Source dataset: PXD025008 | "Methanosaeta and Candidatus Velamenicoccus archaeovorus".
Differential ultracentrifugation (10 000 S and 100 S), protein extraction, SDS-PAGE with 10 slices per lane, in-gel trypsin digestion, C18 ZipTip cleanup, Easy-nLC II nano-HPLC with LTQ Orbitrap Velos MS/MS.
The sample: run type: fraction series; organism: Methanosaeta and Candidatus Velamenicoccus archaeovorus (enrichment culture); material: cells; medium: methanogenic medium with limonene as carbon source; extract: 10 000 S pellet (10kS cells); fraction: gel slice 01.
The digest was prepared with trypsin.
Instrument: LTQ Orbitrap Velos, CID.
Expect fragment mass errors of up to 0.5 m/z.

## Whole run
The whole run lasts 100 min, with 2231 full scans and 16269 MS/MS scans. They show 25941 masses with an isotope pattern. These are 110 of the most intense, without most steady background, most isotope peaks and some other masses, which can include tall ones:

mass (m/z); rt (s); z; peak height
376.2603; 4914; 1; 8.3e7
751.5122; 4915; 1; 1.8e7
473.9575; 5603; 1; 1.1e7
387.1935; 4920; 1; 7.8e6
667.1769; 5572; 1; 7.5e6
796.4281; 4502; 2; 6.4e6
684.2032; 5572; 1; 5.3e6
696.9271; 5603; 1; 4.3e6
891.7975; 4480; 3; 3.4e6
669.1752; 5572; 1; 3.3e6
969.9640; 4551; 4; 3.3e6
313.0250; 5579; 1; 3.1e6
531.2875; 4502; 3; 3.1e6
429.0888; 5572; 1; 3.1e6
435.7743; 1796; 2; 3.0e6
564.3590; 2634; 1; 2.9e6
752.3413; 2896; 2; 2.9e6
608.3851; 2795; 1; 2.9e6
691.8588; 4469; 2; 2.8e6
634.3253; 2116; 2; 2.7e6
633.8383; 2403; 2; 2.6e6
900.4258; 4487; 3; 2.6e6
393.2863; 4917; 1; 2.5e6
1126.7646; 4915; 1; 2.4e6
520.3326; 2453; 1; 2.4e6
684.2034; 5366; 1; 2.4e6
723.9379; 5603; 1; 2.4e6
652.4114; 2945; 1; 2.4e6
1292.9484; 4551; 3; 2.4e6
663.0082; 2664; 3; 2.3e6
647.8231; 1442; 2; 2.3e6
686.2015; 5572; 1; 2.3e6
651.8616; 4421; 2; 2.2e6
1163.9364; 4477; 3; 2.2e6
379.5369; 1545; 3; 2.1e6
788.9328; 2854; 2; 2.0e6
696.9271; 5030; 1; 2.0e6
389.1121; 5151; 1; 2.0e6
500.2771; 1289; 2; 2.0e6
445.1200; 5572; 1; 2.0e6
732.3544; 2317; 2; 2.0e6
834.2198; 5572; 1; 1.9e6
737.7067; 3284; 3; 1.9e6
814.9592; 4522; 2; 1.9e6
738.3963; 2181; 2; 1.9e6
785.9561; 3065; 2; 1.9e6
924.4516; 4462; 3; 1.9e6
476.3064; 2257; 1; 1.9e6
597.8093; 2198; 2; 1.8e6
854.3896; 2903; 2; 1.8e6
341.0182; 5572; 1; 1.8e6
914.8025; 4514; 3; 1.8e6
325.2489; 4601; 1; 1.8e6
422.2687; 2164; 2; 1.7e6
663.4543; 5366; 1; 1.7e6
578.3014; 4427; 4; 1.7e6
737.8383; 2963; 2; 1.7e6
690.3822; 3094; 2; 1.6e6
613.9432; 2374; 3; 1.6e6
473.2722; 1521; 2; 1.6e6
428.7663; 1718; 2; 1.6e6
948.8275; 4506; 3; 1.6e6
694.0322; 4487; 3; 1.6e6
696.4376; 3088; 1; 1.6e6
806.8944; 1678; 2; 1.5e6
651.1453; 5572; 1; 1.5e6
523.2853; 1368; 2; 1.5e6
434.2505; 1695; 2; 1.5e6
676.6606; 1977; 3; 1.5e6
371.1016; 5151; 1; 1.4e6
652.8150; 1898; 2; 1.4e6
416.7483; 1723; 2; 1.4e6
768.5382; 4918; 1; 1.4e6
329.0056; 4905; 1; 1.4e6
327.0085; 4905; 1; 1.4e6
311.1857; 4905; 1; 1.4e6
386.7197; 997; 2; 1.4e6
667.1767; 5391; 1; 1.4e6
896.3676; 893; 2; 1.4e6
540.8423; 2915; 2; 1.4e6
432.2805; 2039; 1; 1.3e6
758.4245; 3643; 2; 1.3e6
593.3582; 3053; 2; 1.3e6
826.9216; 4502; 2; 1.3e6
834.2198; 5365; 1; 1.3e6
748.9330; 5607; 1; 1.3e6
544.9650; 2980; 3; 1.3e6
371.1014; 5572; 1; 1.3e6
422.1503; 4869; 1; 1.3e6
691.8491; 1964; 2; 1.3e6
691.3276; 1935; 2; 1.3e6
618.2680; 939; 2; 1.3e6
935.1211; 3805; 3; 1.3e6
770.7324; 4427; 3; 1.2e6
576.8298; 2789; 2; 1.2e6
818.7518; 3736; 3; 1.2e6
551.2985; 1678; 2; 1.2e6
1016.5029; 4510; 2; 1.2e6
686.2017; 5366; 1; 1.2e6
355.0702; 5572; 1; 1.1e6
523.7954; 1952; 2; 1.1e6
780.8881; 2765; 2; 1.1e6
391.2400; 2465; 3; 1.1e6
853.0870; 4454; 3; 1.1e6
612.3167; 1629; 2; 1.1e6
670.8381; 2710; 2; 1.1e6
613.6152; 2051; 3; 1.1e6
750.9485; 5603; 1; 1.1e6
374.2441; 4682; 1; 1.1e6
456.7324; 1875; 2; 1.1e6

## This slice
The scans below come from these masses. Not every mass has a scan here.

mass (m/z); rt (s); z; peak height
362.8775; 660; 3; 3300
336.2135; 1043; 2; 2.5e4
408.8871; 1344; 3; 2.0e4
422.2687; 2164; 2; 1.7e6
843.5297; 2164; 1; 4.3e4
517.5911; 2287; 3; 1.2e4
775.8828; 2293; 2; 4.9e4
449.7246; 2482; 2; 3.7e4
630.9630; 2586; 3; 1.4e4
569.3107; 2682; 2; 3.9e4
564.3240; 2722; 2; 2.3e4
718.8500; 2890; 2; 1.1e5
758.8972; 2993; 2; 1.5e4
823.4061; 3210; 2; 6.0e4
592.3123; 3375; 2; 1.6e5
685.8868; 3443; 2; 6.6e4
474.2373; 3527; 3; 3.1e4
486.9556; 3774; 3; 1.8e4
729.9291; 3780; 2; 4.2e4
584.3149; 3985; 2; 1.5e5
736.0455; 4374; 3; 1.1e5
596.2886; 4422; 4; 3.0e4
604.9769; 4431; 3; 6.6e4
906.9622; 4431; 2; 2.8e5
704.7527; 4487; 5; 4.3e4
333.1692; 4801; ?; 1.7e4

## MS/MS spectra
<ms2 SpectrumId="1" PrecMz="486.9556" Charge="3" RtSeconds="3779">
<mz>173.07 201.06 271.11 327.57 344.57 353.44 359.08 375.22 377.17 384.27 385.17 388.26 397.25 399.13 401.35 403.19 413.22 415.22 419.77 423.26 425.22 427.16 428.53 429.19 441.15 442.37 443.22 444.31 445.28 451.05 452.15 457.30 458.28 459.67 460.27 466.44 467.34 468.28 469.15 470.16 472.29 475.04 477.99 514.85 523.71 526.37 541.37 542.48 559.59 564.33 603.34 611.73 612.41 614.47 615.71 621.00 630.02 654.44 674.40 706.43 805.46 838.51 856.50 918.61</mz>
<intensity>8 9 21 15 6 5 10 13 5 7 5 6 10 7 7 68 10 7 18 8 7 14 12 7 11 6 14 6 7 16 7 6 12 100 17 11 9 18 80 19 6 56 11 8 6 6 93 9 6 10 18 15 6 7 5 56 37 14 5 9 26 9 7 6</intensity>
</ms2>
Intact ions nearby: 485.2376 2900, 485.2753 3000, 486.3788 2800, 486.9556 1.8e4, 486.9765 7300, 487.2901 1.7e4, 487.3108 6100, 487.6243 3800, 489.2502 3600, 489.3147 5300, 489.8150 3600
Proposed peptides:
  SILVLGTTALDTVR 99%
Fragment assignments: 621.00 (y12-H2O++), 630.02 (y12++), 603.34 (y5), 419.77 (b9-H2O++), 375.22 (y3), 413.22 (b4), 201.06 (b2), 838.51 (b9-H2O), 173.07 (a2), 384.27 (b8-H2O++), 856.50 (b9), 472.29 (y4-H2O), 526.37 (b5), 388.26 (y7++), 523.71 (y10++), 674.40 (y6)

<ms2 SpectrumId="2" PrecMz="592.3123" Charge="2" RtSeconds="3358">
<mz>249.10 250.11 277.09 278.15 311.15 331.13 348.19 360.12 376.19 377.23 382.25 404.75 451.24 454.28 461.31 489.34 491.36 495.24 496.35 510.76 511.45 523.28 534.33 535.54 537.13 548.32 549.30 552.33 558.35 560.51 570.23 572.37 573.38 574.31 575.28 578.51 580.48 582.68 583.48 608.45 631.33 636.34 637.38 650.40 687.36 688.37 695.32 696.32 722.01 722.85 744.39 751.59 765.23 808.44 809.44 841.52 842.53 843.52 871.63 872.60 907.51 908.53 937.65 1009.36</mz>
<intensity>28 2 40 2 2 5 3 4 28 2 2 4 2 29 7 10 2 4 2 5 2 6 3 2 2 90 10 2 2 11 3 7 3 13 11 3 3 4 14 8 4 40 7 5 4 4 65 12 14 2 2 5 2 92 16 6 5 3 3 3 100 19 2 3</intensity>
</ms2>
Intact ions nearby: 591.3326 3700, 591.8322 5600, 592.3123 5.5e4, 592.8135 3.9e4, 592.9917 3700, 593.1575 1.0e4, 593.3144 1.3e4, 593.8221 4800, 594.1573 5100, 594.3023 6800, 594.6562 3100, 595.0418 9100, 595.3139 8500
Proposed peptides:
  YLVLM[Oxidation]PFER 99%
Fragment assignments: 907.51 (y7), 808.44 (y6), 548.32 (y4), 695.32 (y5), 277.09 (b2), 636.34 (b5), 454.28 (y7++), 249.10 (a2), 376.19 (b3), 908.53 (y7 M+1), 809.44 (y6 M+1), 583.48 (p-H2O++), 696.32 (y5 M+1), 489.34 (b4), 549.30 (y4 M+1), 608.45 (a5), 637.38 (b5 M+1), 461.31 (a4), 510.76 (y8++), 404.75 (y6++), 377.23 (b3 M+1), 451.24 (y3)

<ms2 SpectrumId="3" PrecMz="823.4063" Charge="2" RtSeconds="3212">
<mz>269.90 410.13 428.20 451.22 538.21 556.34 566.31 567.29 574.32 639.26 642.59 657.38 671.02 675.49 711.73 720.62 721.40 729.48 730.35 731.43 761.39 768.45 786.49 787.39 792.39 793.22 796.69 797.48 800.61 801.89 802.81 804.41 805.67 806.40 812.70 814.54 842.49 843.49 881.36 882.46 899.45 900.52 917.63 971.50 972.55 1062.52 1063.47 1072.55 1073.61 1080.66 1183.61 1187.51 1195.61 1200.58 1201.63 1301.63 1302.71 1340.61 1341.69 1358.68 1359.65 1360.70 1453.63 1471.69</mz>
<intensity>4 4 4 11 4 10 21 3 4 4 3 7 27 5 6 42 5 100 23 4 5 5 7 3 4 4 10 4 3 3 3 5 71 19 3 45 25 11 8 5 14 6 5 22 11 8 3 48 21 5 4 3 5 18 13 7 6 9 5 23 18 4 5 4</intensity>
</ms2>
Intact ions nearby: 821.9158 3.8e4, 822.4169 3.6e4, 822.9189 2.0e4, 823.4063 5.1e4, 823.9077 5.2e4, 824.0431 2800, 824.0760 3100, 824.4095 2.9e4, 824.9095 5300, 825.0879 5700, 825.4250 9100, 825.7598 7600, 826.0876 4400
Proposed peptides:
  STVGTQTEIYDYLR 99%
Fragment assignments: 729.48 (y5), 1072.55 (y8), 814.54 (p-H2O++), 720.62 (y12-H2O++), 671.02 (y11-H2O++), 842.49 (y6), 1358.68 (y11), 730.35 (y5 M+1), 971.50 (y7), 1073.61 (y8 M+1), 566.31 (y4), 1200.58 (y9), 1359.65 (y11 M+1), 899.45 (b9-H2O), 1201.63 (y9 M+1), 843.49 (y6 M+1), 451.22 (y3), 972.55 (y7 M+1), 556.34 (b6-H2O), 1340.61 (b12-H2O), 1062.52 (b10-H2O), 786.49 (b8-H2O), 657.38 (b7-H2O), 1301.63 (y10), 1302.71 (y10 M+1), 1080.66 (b10), 1195.61 (b11), 804.41 (b8), 675.49 (b7), 917.63 (b9), 1453.63 (b13-H2O), 574.32 (b6), 1183.61 (y9-NH3), 428.20 (b5-H2O), 1471.69 (b13), 567.29 (y4 M+1)

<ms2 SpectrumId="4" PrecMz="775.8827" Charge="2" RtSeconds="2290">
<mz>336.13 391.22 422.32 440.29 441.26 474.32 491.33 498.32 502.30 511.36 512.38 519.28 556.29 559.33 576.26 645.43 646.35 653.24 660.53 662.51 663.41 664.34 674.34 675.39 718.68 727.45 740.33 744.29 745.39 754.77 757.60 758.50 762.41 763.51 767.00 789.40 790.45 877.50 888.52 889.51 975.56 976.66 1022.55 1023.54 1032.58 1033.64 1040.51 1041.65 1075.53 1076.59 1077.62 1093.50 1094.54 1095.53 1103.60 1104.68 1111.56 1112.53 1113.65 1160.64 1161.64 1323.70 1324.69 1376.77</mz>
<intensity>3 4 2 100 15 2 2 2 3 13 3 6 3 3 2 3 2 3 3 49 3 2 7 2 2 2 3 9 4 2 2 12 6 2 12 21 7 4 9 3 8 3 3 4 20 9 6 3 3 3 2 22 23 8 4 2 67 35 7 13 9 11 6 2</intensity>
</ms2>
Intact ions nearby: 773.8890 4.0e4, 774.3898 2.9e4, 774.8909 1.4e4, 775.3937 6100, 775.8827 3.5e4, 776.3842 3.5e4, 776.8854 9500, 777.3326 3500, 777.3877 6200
Proposed peptides:
  NIYGAGSVDYAPPAR 99%
Fragment assignments: 440.29 (y4), 1111.56 (b11), 662.51 (y13++), 1112.53 (b11 M+1), 1094.54 (b11-NH3), 1093.50 (b11-H2O), 789.40 (y7), 1032.58 (y10), 441.26 (y4 M+1), 1160.64 (y12), 511.36 (y5), 767.00 (p-H2O++), 1323.70 (y13), 744.29 (b8-H2O), 888.52 (y8), 1161.64 (y12 M+1), 1033.64 (y10 M+1), 1095.53 (b11-NH3 M+1), 975.56 (y9), 790.45 (y7 M+1), 674.34 (y6), 1040.51 (b10), 519.28 (b5), 762.41 (b8), 1324.69 (y13 M+1), 877.50 (b9), 391.22 (b3), 1103.60 (y11), 1023.54 (b10-NH3), 976.66 (y9 M+1), 1022.55 (b10-H2O), 645.43 (b7-H2O), 663.41 (b7), 512.38 (y5 M+1), 889.51 (y8 M+1), 502.30 (b5-NH3), 559.33 (b6-NH3), 1041.65 (b10 M+1), 763.51 (b8 M+1), 1376.77 (b14), 576.26 (b6), 422.32 (y4-H2O), 675.39 (y6 M+1), 491.33 (a5), 1104.68 (y11 M+1)

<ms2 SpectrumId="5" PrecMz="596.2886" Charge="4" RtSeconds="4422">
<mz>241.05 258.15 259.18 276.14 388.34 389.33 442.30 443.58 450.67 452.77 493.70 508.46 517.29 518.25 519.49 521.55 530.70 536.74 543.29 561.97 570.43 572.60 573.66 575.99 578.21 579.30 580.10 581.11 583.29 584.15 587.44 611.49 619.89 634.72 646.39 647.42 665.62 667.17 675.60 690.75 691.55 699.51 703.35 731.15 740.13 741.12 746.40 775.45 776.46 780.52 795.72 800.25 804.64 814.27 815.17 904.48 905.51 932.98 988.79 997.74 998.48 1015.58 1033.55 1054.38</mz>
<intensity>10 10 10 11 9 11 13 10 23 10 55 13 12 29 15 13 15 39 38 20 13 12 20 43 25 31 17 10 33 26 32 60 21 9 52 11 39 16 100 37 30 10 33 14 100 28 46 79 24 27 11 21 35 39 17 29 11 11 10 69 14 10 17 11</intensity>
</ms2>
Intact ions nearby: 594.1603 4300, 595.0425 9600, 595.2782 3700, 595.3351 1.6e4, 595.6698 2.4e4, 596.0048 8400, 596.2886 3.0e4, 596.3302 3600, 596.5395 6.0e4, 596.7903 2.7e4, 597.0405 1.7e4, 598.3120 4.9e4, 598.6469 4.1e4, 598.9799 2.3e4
Proposed peptides:
  FFDEQIKELAQEEEQEIEK 99%
Fragment assignments: 675.60 (b11++), 740.13 (b12++), 775.45 (y6), 997.74 (b16++), 611.49 (b10++), 646.39 (y5), 575.99 (b9++), 804.64 (b13++), 904.48 (y7), 518.25 (y4), 780.52 (b6), 776.46 (y6 M+1), 1033.55 (y8), 517.29 (y8++), 905.51 (y7 M+1), 647.42 (y5 M+1), 276.14 (y2), 1054.38 (b17++), 389.33 (y3), 932.98 (b15++), 258.15 (y2-H2O), 452.77 (y7++), 388.34 (y6++)

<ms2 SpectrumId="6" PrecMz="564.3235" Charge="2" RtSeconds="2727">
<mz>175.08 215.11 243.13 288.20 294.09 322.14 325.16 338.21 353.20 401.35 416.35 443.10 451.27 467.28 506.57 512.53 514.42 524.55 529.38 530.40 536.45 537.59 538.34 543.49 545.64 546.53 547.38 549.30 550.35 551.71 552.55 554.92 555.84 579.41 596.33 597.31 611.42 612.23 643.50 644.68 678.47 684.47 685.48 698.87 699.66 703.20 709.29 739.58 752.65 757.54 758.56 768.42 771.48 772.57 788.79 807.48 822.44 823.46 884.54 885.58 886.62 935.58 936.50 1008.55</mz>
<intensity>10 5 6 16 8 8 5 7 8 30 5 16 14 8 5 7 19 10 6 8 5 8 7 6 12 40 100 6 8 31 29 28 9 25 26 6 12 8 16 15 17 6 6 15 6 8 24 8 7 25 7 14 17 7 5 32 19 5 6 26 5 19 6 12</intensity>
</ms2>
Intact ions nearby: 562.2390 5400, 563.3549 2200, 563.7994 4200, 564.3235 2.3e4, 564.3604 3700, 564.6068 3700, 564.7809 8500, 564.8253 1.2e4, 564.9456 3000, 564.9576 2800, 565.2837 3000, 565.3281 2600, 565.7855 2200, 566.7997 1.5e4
Proposed peptides:
  ELGANEILIR 99%
Fragment assignments: 401.35 (y3), 885.58 (y8), 596.33 (b6-H2O), 757.54 (y6), 822.44 (b8-H2O), 514.42 (y4), 935.58 (b9-H2O), 643.50 (y5), 288.20 (y2), 175.08 (y1), 353.20 (b4-H2O), 739.58 (y6-H2O), 467.28 (b5-H2O), 758.56 (y6 M+1), 243.13 (b2), 215.11 (a2), 886.62 (y8 M+1)

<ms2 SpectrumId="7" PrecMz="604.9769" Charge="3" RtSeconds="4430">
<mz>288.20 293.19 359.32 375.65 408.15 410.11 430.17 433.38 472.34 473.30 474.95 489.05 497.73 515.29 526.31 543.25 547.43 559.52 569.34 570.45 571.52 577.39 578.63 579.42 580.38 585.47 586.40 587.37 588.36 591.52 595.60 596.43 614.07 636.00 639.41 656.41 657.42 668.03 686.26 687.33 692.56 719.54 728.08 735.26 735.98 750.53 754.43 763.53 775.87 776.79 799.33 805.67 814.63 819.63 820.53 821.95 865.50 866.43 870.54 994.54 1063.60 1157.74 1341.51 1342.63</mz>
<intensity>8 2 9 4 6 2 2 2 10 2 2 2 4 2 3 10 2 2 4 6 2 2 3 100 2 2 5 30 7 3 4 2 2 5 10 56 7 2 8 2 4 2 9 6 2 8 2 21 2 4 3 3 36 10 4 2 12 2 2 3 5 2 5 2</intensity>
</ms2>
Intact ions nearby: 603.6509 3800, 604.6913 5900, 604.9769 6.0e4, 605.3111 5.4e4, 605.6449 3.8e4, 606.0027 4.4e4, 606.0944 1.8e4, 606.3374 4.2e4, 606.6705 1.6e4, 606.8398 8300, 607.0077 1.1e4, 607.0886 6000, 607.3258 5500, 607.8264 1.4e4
Proposed peptides:
  NAPFLIYEDYDLALR 99%
Fragment assignments: 579.42 (y9++), 656.41 (b6), 814.63 (y13++), 587.37 (y5), 763.53 (b13++), 865.50 (y7), 543.25 (b5), 819.63 (b7), 472.34 (y4), 639.41 (b6-NH3), 728.08 (b12++), 359.32 (y3), 750.53 (y6), 288.20 (y2), 657.42 (b6 M+1), 588.36 (y5 M+1), 1341.51 (b11), 636.00 (y10++), 1063.60 (b9), 569.34 (y5-H2O), 497.73 (y8++), 820.53 (b7 M+1), 692.56 (y11++), 994.54 (y8), 526.31 (b5-NH3), 1157.74 (y9), 473.30 (y4 M+1), 1342.63 (b11 M+1), 866.43 (y7 M+1)

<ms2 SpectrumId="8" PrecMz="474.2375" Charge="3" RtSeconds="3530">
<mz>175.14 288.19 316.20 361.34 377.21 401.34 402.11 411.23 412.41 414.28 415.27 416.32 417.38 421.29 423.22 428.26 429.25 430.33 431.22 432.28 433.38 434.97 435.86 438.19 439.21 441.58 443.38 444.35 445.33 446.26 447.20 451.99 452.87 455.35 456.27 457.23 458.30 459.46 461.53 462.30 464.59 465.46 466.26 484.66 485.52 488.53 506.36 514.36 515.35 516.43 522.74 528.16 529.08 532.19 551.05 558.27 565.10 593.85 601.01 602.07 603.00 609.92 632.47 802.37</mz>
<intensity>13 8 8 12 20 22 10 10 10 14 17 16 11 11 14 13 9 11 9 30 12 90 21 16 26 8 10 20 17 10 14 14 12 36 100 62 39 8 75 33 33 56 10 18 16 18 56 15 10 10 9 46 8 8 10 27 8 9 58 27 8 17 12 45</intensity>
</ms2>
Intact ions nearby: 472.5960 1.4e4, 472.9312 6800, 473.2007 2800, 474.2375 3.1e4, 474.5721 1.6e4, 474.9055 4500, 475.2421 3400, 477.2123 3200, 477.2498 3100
Proposed peptides:
  AMEIIDEIETTR 99%
Fragment assignments: 506.36 (y4), 802.37 (b7), 432.28 (y7++), 558.27 (b5), 377.21 (y3), 609.92 (y10++), 175.14 (y1), 522.74 (b9++)

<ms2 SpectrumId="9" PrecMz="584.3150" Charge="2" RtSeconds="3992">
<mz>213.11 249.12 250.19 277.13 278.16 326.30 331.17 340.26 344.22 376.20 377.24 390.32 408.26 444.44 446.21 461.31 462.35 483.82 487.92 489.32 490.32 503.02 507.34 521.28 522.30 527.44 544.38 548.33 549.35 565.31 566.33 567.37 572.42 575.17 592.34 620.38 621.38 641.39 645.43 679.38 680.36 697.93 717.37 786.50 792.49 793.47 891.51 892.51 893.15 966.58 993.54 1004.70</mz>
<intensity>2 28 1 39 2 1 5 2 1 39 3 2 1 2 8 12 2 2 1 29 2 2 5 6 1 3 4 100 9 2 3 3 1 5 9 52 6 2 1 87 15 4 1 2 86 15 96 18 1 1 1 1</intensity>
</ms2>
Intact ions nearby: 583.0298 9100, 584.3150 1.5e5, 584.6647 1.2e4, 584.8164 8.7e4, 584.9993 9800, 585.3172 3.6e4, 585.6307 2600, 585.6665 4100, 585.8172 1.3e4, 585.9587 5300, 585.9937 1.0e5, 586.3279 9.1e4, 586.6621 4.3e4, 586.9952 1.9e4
Against scan 2, the neutral mass is about 15.99 Da lighter. Recurring here: that scan's b2, b3, b4 and y4. Moved by the same mass, divided by the ion's charge: that scan's b5 to 620.38, y5 to 679.38, y6 to 792.49, y7 to 891.51, y7++ to 446.21.
Proposed peptides:
  YLVLMPFER 99%
Fragment assignments: 548.33 (y4), 891.51 (y7), 679.38 (y5), 792.49 (y6), 620.38 (b5), 376.20 (b3), 277.13 (b2), 489.32 (b4), 249.12 (a2), 892.51 (y7 M+1), 793.47 (y6 M+1), 680.36 (y5 M+1), 461.31 (a4), 549.35 (y4 M+1), 592.34 (a5), 446.21 (y7++), 621.38 (b5 M+1), 331.17 (y5-H2O++), 377.24 (b3 M+1), 490.32 (b4 M+1), 993.54 (b8)

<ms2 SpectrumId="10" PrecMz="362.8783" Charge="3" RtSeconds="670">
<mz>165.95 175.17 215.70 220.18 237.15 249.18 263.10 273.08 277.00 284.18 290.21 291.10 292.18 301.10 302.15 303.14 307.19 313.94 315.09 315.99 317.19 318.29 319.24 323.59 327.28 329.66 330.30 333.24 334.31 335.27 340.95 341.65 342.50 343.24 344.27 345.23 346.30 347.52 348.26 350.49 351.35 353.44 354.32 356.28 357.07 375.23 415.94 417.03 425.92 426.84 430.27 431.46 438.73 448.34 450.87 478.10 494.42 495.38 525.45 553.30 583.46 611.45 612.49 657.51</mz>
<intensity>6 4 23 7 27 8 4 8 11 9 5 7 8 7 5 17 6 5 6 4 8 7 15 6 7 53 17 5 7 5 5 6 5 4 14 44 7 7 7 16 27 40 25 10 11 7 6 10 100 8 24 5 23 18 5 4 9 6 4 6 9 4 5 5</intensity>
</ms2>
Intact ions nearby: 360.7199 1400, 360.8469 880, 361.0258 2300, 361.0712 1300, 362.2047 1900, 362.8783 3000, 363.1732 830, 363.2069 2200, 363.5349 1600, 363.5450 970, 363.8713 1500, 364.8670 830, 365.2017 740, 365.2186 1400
Proposed peptides:
  VHIVAHPTGR 99%
Fragment assignments: 425.92 (y8++), 329.66 (b6++), 237.15 (b2), 430.27 (y4), 215.70 (y4++), 357.07 (p-H2O+++), 284.18 (y5++), 494.42 (y9++), 657.51 (b6), 431.46 (y4 M+1), 333.24 (y3), 175.17 (y1)

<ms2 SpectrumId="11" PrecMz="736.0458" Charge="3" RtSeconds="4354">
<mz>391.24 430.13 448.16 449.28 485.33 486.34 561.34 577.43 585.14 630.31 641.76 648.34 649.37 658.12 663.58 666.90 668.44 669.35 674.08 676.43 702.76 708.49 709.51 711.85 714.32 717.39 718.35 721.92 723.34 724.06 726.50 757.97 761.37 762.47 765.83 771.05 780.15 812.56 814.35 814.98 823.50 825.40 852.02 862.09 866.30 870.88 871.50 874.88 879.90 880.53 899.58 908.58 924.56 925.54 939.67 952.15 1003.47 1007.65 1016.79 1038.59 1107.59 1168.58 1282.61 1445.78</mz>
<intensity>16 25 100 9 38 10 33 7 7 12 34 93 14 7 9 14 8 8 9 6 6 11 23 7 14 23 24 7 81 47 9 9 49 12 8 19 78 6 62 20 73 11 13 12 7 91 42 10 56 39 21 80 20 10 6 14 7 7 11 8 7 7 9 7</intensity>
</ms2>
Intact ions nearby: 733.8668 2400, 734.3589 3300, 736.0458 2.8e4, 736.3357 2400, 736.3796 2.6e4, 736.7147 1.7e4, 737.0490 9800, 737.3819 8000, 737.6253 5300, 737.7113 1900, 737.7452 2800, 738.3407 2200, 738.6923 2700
Proposed peptides:
  SLQEPEKIIDEYISLGSER 99%
Fragment assignments: 448.16 (y4), 648.34 (y6), 723.34 (b12++), 908.58 (b16++), 780.15 (b13++), 823.50 (b14++), 879.90 (b15++), 761.37 (y7), 641.76 (b11++ or y11++), 561.34 (y5), 899.58 (b16-H2O++), 924.56 (y8), 771.05 (b13-H2O++), 391.24 (y3), 952.15 (b17++), 649.37 (y6 M+1), 630.31 (y6-H2O), 762.47 (y7 M+1), 1016.79 (b18++), 874.88 (y15++), 449.28 (y4 M+1), 1282.61 (b11), 1038.59 (b9), 669.35 (y17+++), 577.43 (b10++), 1445.78 (b12), 1007.65 (b18-H2O++), 585.14 (y10++), 1003.47 (y17++), 1168.58 (y10), 812.56 (b7), 939.67 (y16++)

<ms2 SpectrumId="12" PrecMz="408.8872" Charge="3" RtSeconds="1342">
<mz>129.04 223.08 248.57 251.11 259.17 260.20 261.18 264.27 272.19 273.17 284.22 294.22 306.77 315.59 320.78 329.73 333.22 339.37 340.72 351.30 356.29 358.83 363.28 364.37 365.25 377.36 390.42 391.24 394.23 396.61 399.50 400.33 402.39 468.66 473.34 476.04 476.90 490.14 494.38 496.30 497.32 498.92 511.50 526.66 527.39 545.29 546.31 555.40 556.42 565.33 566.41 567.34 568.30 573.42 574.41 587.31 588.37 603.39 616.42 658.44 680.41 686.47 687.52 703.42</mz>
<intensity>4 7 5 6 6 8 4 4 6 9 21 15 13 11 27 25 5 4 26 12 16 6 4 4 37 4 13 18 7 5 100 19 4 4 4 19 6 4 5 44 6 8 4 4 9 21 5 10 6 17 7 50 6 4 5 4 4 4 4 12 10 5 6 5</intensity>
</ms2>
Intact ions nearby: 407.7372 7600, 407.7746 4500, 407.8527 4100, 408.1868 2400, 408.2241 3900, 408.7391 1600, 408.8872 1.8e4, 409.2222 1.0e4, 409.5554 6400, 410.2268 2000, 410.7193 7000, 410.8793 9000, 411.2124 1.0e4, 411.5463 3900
Proposed peptides:
  TKDVTLAYEGK 99%
Fragment assignments: 567.34 (y5), 496.30 (y4), 365.25 (b7++), 320.78 (b6-H2O++), 340.72 (y6++), 329.73 (b6++), 284.22 (y5++), 545.29 (b5), 391.24 (y7++), 356.29 (b7-H2O++), 658.44 (b6), 680.41 (y6), 273.17 (b5++), 568.30 (y5 M+1), 497.32 (y4 M+1), 333.22 (y3), 546.31 (b5 M+1)

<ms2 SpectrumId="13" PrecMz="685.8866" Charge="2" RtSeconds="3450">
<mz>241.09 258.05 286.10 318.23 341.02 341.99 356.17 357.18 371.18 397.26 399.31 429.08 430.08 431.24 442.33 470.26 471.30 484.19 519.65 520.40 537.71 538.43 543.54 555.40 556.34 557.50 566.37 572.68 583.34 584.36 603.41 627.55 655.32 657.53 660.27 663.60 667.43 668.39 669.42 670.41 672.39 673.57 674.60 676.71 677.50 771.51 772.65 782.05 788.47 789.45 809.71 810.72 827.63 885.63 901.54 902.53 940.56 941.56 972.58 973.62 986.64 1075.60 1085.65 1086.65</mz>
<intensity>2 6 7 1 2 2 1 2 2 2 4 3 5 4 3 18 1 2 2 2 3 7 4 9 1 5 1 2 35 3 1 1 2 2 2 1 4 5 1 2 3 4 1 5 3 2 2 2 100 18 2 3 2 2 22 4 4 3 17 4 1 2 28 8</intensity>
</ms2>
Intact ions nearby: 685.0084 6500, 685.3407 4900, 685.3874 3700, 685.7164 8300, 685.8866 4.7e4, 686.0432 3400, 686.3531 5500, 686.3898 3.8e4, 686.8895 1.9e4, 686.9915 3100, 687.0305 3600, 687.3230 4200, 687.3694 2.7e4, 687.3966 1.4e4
Proposed peptides:
  WVLAIPEQSSIK 90%
Fragment assignments: 788.47 (y7), 583.34 (b5), 1085.65 (y10), 901.54 (y8), 470.26 (b4), 789.45 (y7 M+1), 972.58 (y9), 555.40 (a5), 1086.65 (y10 M+1), 286.10 (b2), 399.31 (b3), 973.62 (y9 M+1), 902.53 (y8 M+1), 543.54 (y10++), 584.36 (b5 M+1), 442.33 (a4), 471.30 (b4 M+1)

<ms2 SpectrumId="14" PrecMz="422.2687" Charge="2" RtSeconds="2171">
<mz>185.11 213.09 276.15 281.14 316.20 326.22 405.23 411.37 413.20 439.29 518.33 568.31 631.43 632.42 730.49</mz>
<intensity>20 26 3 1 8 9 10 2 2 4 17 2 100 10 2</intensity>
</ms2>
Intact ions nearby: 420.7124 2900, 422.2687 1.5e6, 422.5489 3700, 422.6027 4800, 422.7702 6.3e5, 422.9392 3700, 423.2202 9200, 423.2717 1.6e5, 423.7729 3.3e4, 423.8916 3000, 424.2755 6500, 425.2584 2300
Proposed peptides:
  LVLIETR 99%
Fragment assignments: 631.43 (y5), 213.09 (b2), 185.11 (a2), 518.33 (y4), 405.23 (y3), 632.42 (y5 M+1), 326.22 (b3), 316.20 (y5++), 439.29 (b4), 276.15 (y2), 413.20 (p-H2O++), 411.37 (a4), 568.31 (b5), 730.49 (y6)

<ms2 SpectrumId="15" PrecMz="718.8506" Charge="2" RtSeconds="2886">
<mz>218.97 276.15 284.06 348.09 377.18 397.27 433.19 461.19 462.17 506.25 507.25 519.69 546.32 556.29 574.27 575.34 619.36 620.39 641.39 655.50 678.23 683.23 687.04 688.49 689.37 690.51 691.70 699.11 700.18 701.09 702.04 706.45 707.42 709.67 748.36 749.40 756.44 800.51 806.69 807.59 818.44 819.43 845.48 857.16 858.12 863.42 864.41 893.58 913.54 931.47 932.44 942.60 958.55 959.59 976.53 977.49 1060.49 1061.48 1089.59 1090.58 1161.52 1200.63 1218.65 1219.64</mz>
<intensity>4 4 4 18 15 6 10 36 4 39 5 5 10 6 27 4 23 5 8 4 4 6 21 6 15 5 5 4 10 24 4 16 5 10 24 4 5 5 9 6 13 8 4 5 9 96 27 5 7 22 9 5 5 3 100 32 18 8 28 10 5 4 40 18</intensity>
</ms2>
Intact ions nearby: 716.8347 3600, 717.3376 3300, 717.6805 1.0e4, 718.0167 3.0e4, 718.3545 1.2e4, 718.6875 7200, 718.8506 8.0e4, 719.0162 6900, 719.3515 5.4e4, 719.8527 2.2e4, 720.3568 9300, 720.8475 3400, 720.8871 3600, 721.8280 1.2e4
Against scan 8, this peptide measures about 16.00 Da heavier. The peaks in common include that scan's y3 and y4. Shifted by that mass: scan 8's b5 to 574.27, b7 to 818.44.
Proposed peptides:
  AM[Oxidation]EIIDEIETTR 99%
Fragment assignments: 976.53 (y8), 863.42 (y7), 1218.65 (y10), 506.25 (y4), 461.19 (b4), 977.49 (y8 M+1), 1089.59 (y9), 574.27 (b5), 864.41 (y7 M+1), 748.36 (y6), 619.36 (y5), 931.47 (b8), 1219.64 (y10 M+1), 348.09 (b3), 1060.49 (b9), 377.18 (y3), 689.37 (b6), 818.44 (b7), 546.32 (a5), 433.19 (a4), 709.67 (p-H2O++), 1090.58 (y9 M+1), 932.44 (b8 M+1), 1061.48 (b9 M+1), 819.43 (b7 M+1), 913.54 (b8-H2O), 556.29 (b5-H2O), 958.55 (y8-H2O), 507.25 (y4 M+1), 620.39 (y5 M+1), 1161.52 (b10), 690.51 (b6 M+1), 276.15 (y2), 845.48 (y7-H2O), 749.40 (y6 M+1), 1200.63 (y10-H2O), 218.97 (b2), 462.17 (b4 M+1), 575.34 (b5 M+1), 959.59 (y8-H2O M+1)

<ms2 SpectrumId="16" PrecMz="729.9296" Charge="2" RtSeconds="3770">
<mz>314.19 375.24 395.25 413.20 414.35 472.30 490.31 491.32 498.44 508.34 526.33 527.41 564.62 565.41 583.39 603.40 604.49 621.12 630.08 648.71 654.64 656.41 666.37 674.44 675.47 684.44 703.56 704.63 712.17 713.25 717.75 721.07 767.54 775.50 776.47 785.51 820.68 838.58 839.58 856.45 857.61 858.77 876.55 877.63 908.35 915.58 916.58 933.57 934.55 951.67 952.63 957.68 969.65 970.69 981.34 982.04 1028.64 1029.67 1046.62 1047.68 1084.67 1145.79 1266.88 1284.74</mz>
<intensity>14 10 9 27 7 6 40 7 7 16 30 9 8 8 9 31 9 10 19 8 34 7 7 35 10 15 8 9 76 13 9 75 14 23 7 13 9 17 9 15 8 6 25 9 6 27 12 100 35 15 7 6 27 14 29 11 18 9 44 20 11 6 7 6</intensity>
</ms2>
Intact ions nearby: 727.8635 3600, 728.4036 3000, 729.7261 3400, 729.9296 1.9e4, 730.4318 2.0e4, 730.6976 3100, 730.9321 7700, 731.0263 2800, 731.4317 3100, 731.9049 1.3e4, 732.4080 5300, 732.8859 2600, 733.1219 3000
Same neutral mass as scan 1, in a different charge state and at about the same time. Recurring here: that scan's b4, b5, b9, y3, y5, y6 and y12++.
Proposed peptides:
  SILVLGTTALDTVR 99%
Fragment assignments: 933.57 (y9), 721.07 (p-H2O++), 1046.62 (y10), 490.31 (y4), 674.44 (y6), 934.55 (y9 M+1), 603.40 (y5), 526.33 (b5), 969.65 (b10), 413.20 (b4), 915.58 (y9-H2O), 876.55 (y8), 775.50 (y7), 1047.68 (y10 M+1), 630.08 (y12++), 1028.64 (y10-H2O), 838.58 (b9-H2O), 508.34 (b5-H2O), 951.67 (b10-H2O), 856.45 (b9), 684.44 (b7), 314.19 (b3), 767.54 (b8-H2O), 970.69 (b10 M+1), 785.51 (b8), 916.58 (y9-H2O M+1), 1084.67 (b11), 675.47 (y6 M+1), 375.24 (y3), 583.39 (b6), 877.63 (y8 M+1), 527.41 (b5 M+1), 839.58 (b9-H2O M+1), 1029.67 (y10-H2O M+1), 604.49 (y5 M+1), 395.25 (b4-H2O), 565.41 (b6-H2O), 857.61 (b9 M+1), 776.47 (y7 M+1), 414.35 (b4 M+1), 498.44 (a5), 666.37 (b7-H2O), 491.32 (y4 M+1), 1266.88 (b13-H2O), 1145.79 (y11), 472.30 (y4-H2O), 1284.74 (b13)

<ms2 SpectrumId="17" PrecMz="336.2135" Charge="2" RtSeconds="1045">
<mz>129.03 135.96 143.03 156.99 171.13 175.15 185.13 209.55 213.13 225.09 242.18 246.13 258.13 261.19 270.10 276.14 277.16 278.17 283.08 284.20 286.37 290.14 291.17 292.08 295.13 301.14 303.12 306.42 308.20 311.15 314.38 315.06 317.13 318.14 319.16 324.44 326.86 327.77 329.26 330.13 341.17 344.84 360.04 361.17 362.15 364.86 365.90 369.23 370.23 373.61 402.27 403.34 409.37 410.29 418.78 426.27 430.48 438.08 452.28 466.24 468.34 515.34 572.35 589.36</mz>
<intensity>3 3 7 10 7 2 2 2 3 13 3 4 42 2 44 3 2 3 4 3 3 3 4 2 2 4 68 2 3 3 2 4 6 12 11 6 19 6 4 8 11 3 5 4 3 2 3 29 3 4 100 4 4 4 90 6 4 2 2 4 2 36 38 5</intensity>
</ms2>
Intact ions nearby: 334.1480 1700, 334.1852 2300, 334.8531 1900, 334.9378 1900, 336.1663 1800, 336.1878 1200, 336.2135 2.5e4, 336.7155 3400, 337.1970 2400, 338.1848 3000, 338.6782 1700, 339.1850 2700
Proposed peptides:
  VGIVGAR 99%
Fragment assignments: 402.27 (y4), 303.12 (y3), 270.10 (b3), 258.13 (y5++), 572.35 (y6), 515.34 (y5), 369.23 (b4), 156.99 (b2), 426.27 (b5), 403.34 (y4 M+1), 246.13 (y2), 370.23 (b4 M+1), 242.18 (a3), 175.15 (y1)

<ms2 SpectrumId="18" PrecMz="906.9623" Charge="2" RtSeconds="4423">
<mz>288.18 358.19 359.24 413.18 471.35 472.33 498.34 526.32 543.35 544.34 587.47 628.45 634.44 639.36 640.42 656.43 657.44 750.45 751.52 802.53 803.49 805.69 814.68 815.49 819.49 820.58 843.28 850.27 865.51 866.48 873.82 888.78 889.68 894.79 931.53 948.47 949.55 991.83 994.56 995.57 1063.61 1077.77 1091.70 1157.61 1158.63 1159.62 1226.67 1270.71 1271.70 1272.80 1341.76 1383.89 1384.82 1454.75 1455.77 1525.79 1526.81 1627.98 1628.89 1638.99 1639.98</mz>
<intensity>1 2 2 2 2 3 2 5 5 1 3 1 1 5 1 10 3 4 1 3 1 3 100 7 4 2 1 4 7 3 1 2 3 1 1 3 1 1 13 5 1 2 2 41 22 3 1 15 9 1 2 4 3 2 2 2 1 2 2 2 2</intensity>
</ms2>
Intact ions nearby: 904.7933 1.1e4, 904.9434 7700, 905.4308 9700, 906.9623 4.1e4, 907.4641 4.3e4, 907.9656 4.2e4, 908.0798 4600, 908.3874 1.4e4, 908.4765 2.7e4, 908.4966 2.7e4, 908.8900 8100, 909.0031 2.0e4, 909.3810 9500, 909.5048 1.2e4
Same neutral mass as scan 7, in a different charge state and at about the same time. Shared peaks include that scan's y3, y4, y5, y6, y7, y8, y9 and y13++.
Proposed peptides:
  NAPFLIYEDYDLALR 99%
Fragment assignments: 814.68 (y13++), 1157.61 (y9), 1158.63 (y9 M+1), 1270.71 (y10), 994.56 (y8), 656.43 (b6), 1271.70 (y10 M+1), 865.51 (y7), 995.57 (y8 M+1), 543.35 (b5), 526.32 (b5-NH3), 639.36 (b6-NH3), 819.49 (b7), 850.27 (y14++), 750.45 (y6), 1383.89 (y11), 802.53 (b7-NH3), 866.48 (y7 M+1), 657.44 (b6 M+1), 472.33 (y4), 587.47 (y5), 948.47 (b8), 1384.82 (y11 M+1), 359.24 (y3), 1628.89 (y13 M+1), 1627.98 (y13), 1454.75 (b12), 820.58 (b7 M+1), 1525.79 (b13), 1455.77 (b12 M+1), 1063.61 (b9), 1226.67 (b10), 640.42 (b6-NH3 M+1), 1526.81 (b13 M+1), 803.49 (b7-NH3 M+1), 544.34 (b5 M+1), 949.55 (b8 M+1), 751.52 (y6 M+1)

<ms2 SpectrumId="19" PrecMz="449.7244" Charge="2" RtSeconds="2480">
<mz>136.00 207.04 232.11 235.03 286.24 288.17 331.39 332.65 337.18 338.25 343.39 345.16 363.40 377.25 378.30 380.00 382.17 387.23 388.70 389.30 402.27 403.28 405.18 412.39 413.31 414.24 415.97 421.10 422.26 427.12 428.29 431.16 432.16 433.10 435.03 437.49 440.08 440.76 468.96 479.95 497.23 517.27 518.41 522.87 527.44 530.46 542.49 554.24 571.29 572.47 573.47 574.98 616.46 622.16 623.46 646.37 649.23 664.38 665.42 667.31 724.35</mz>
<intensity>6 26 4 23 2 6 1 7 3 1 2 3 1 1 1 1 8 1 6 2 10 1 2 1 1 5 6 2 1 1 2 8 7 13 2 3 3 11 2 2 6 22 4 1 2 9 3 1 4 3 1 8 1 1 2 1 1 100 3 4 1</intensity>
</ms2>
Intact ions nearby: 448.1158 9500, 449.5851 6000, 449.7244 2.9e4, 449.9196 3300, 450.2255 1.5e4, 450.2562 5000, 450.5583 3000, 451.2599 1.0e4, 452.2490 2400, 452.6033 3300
Proposed peptides: unassigned

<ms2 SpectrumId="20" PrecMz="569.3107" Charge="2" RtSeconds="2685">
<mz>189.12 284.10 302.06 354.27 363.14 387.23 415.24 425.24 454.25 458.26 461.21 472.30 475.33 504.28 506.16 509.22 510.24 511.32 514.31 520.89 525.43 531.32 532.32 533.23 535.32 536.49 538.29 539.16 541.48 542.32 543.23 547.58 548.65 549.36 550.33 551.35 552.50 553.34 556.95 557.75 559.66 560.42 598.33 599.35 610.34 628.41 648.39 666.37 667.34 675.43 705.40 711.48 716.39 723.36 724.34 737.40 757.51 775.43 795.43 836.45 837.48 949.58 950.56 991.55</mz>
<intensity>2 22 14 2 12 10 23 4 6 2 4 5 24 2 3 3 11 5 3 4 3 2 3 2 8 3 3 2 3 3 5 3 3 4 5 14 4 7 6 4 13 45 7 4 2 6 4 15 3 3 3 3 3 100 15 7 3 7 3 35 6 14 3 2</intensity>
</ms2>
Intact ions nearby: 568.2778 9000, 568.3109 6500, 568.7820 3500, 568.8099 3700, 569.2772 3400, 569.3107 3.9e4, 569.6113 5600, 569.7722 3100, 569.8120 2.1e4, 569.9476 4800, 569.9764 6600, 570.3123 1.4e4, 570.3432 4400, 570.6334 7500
Proposed peptides:
  STLIGVGFSEK 99%
Fragment assignments: 723.36 (y7), 560.42 (p-H2O++), 836.45 (y8), 475.33 (y9++), 415.24 (b4), 284.10 (b3-H2O or y5++), 724.34 (y7 M+1), 666.37 (y6), 949.58 (y9), 302.06 (b3), 363.14 (y3), 510.24 (y4), 387.23 (a4), 775.43 (b8), 553.34 (b6-H2O), 837.48 (y8 M+1), 628.41 (b7), 454.25 (b5-H2O), 472.30 (b5), 550.33 (y5-NH3), 648.39 (y6-H2O), 705.40 (y7-H2O), 667.34 (y6 M+1), 950.56 (y9 M+1), 757.51 (b8-H2O), 991.55 (b10), 189.12 (b2), 610.34 (b7-H2O)

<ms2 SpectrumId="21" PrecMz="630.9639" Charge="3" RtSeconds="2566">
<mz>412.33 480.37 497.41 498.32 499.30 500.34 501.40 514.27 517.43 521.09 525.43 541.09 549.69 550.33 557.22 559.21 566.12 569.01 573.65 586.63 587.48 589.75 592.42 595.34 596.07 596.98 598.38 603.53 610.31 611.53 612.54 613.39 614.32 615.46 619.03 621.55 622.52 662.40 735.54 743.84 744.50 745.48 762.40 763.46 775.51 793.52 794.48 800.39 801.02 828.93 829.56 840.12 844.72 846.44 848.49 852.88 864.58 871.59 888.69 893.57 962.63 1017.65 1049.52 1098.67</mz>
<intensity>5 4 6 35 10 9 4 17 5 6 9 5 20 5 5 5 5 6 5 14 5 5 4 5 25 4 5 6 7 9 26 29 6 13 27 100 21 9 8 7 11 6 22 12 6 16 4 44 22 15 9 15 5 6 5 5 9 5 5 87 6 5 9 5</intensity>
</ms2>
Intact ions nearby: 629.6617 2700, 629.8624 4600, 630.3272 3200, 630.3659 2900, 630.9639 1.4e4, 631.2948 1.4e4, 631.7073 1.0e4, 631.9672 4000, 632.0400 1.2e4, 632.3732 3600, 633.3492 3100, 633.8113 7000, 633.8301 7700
Proposed peptides:
  APSREEEDLAMKELGES 99%
Fragment assignments: 893.57 (b16++), 800.39 (b14++), 596.07 (b16+++), 549.69 (b10++), 514.27 (b9++), 793.52 (y7), 828.93 (b15++), 615.46 (b11++), 611.53 (y11++), 662.40 (y6), 864.58 (y8), 743.84 (b13++), 412.33 (b4), 1098.67 (b10), 794.48 (y7 M+1)

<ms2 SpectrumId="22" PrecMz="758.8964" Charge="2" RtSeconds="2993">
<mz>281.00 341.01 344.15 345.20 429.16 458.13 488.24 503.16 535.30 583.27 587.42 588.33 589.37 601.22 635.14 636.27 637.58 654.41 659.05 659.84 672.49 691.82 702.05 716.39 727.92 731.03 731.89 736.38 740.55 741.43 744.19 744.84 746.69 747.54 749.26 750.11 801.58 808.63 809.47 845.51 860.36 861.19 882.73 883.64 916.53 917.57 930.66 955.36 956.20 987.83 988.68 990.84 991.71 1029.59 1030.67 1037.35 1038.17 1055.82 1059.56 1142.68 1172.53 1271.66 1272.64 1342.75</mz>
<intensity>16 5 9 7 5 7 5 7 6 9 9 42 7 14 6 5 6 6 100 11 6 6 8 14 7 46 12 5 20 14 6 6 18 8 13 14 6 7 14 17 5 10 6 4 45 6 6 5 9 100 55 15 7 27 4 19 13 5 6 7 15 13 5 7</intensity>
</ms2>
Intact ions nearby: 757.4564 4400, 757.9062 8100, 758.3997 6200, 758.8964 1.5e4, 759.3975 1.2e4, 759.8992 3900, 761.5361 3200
Proposed peptides:
  GTSEIIAEEELVAR 99%
Fragment assignments: 916.53 (y8), 1029.59 (y9), 845.51 (y7), 1172.53 (b11), 750.11 (p-H2O++), 716.39 (y6), 601.22 (b6), 1271.66 (y11 or b12), 587.42 (y5), 583.27 (b6-H2O), 1342.75 (b13), 345.20 (y3), 1142.68 (y10), 917.57 (y8 M+1), 1059.56 (b10), 672.49 (b7), 654.41 (b7-H2O), 488.24 (b5), 1030.67 (y9 M+1)

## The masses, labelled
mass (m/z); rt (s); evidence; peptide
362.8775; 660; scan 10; VHIVAHPTGR
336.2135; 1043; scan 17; VGIVGAR
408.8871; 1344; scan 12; TKDVTLAYEGK
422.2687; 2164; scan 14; LVLIETR
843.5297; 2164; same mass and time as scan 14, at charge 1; LVLIETR
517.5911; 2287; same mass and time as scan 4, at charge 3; NIYGAGSVDYAPPAR
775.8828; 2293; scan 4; NIYGAGSVDYAPPAR
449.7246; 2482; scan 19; unlabelled
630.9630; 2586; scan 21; APSREEEDLAMKELGES
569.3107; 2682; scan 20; STLIGVGFSEK
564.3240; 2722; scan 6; ELGANEILIR
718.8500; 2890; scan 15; AM[Oxidation]EIIDEIETTR
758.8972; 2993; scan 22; GTSEIIAEEELVAR
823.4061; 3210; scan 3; STVGTQTEIYDYLR
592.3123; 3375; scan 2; YLVLM[Oxidation]PFER
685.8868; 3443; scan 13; WVLAIPEQSSIK
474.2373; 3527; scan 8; AMEIIDEIETTR
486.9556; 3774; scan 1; SILVLGTTALDTVR
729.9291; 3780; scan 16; SILVLGTTALDTVR
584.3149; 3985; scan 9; YLVLMPFER
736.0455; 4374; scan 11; SLQEPEKIIDEYISLGSER
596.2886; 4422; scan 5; FFDEQIKELAQEEEQEIEK
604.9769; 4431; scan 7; NAPFLIYEDYDLALR
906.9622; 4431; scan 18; NAPFLIYEDYDLALR
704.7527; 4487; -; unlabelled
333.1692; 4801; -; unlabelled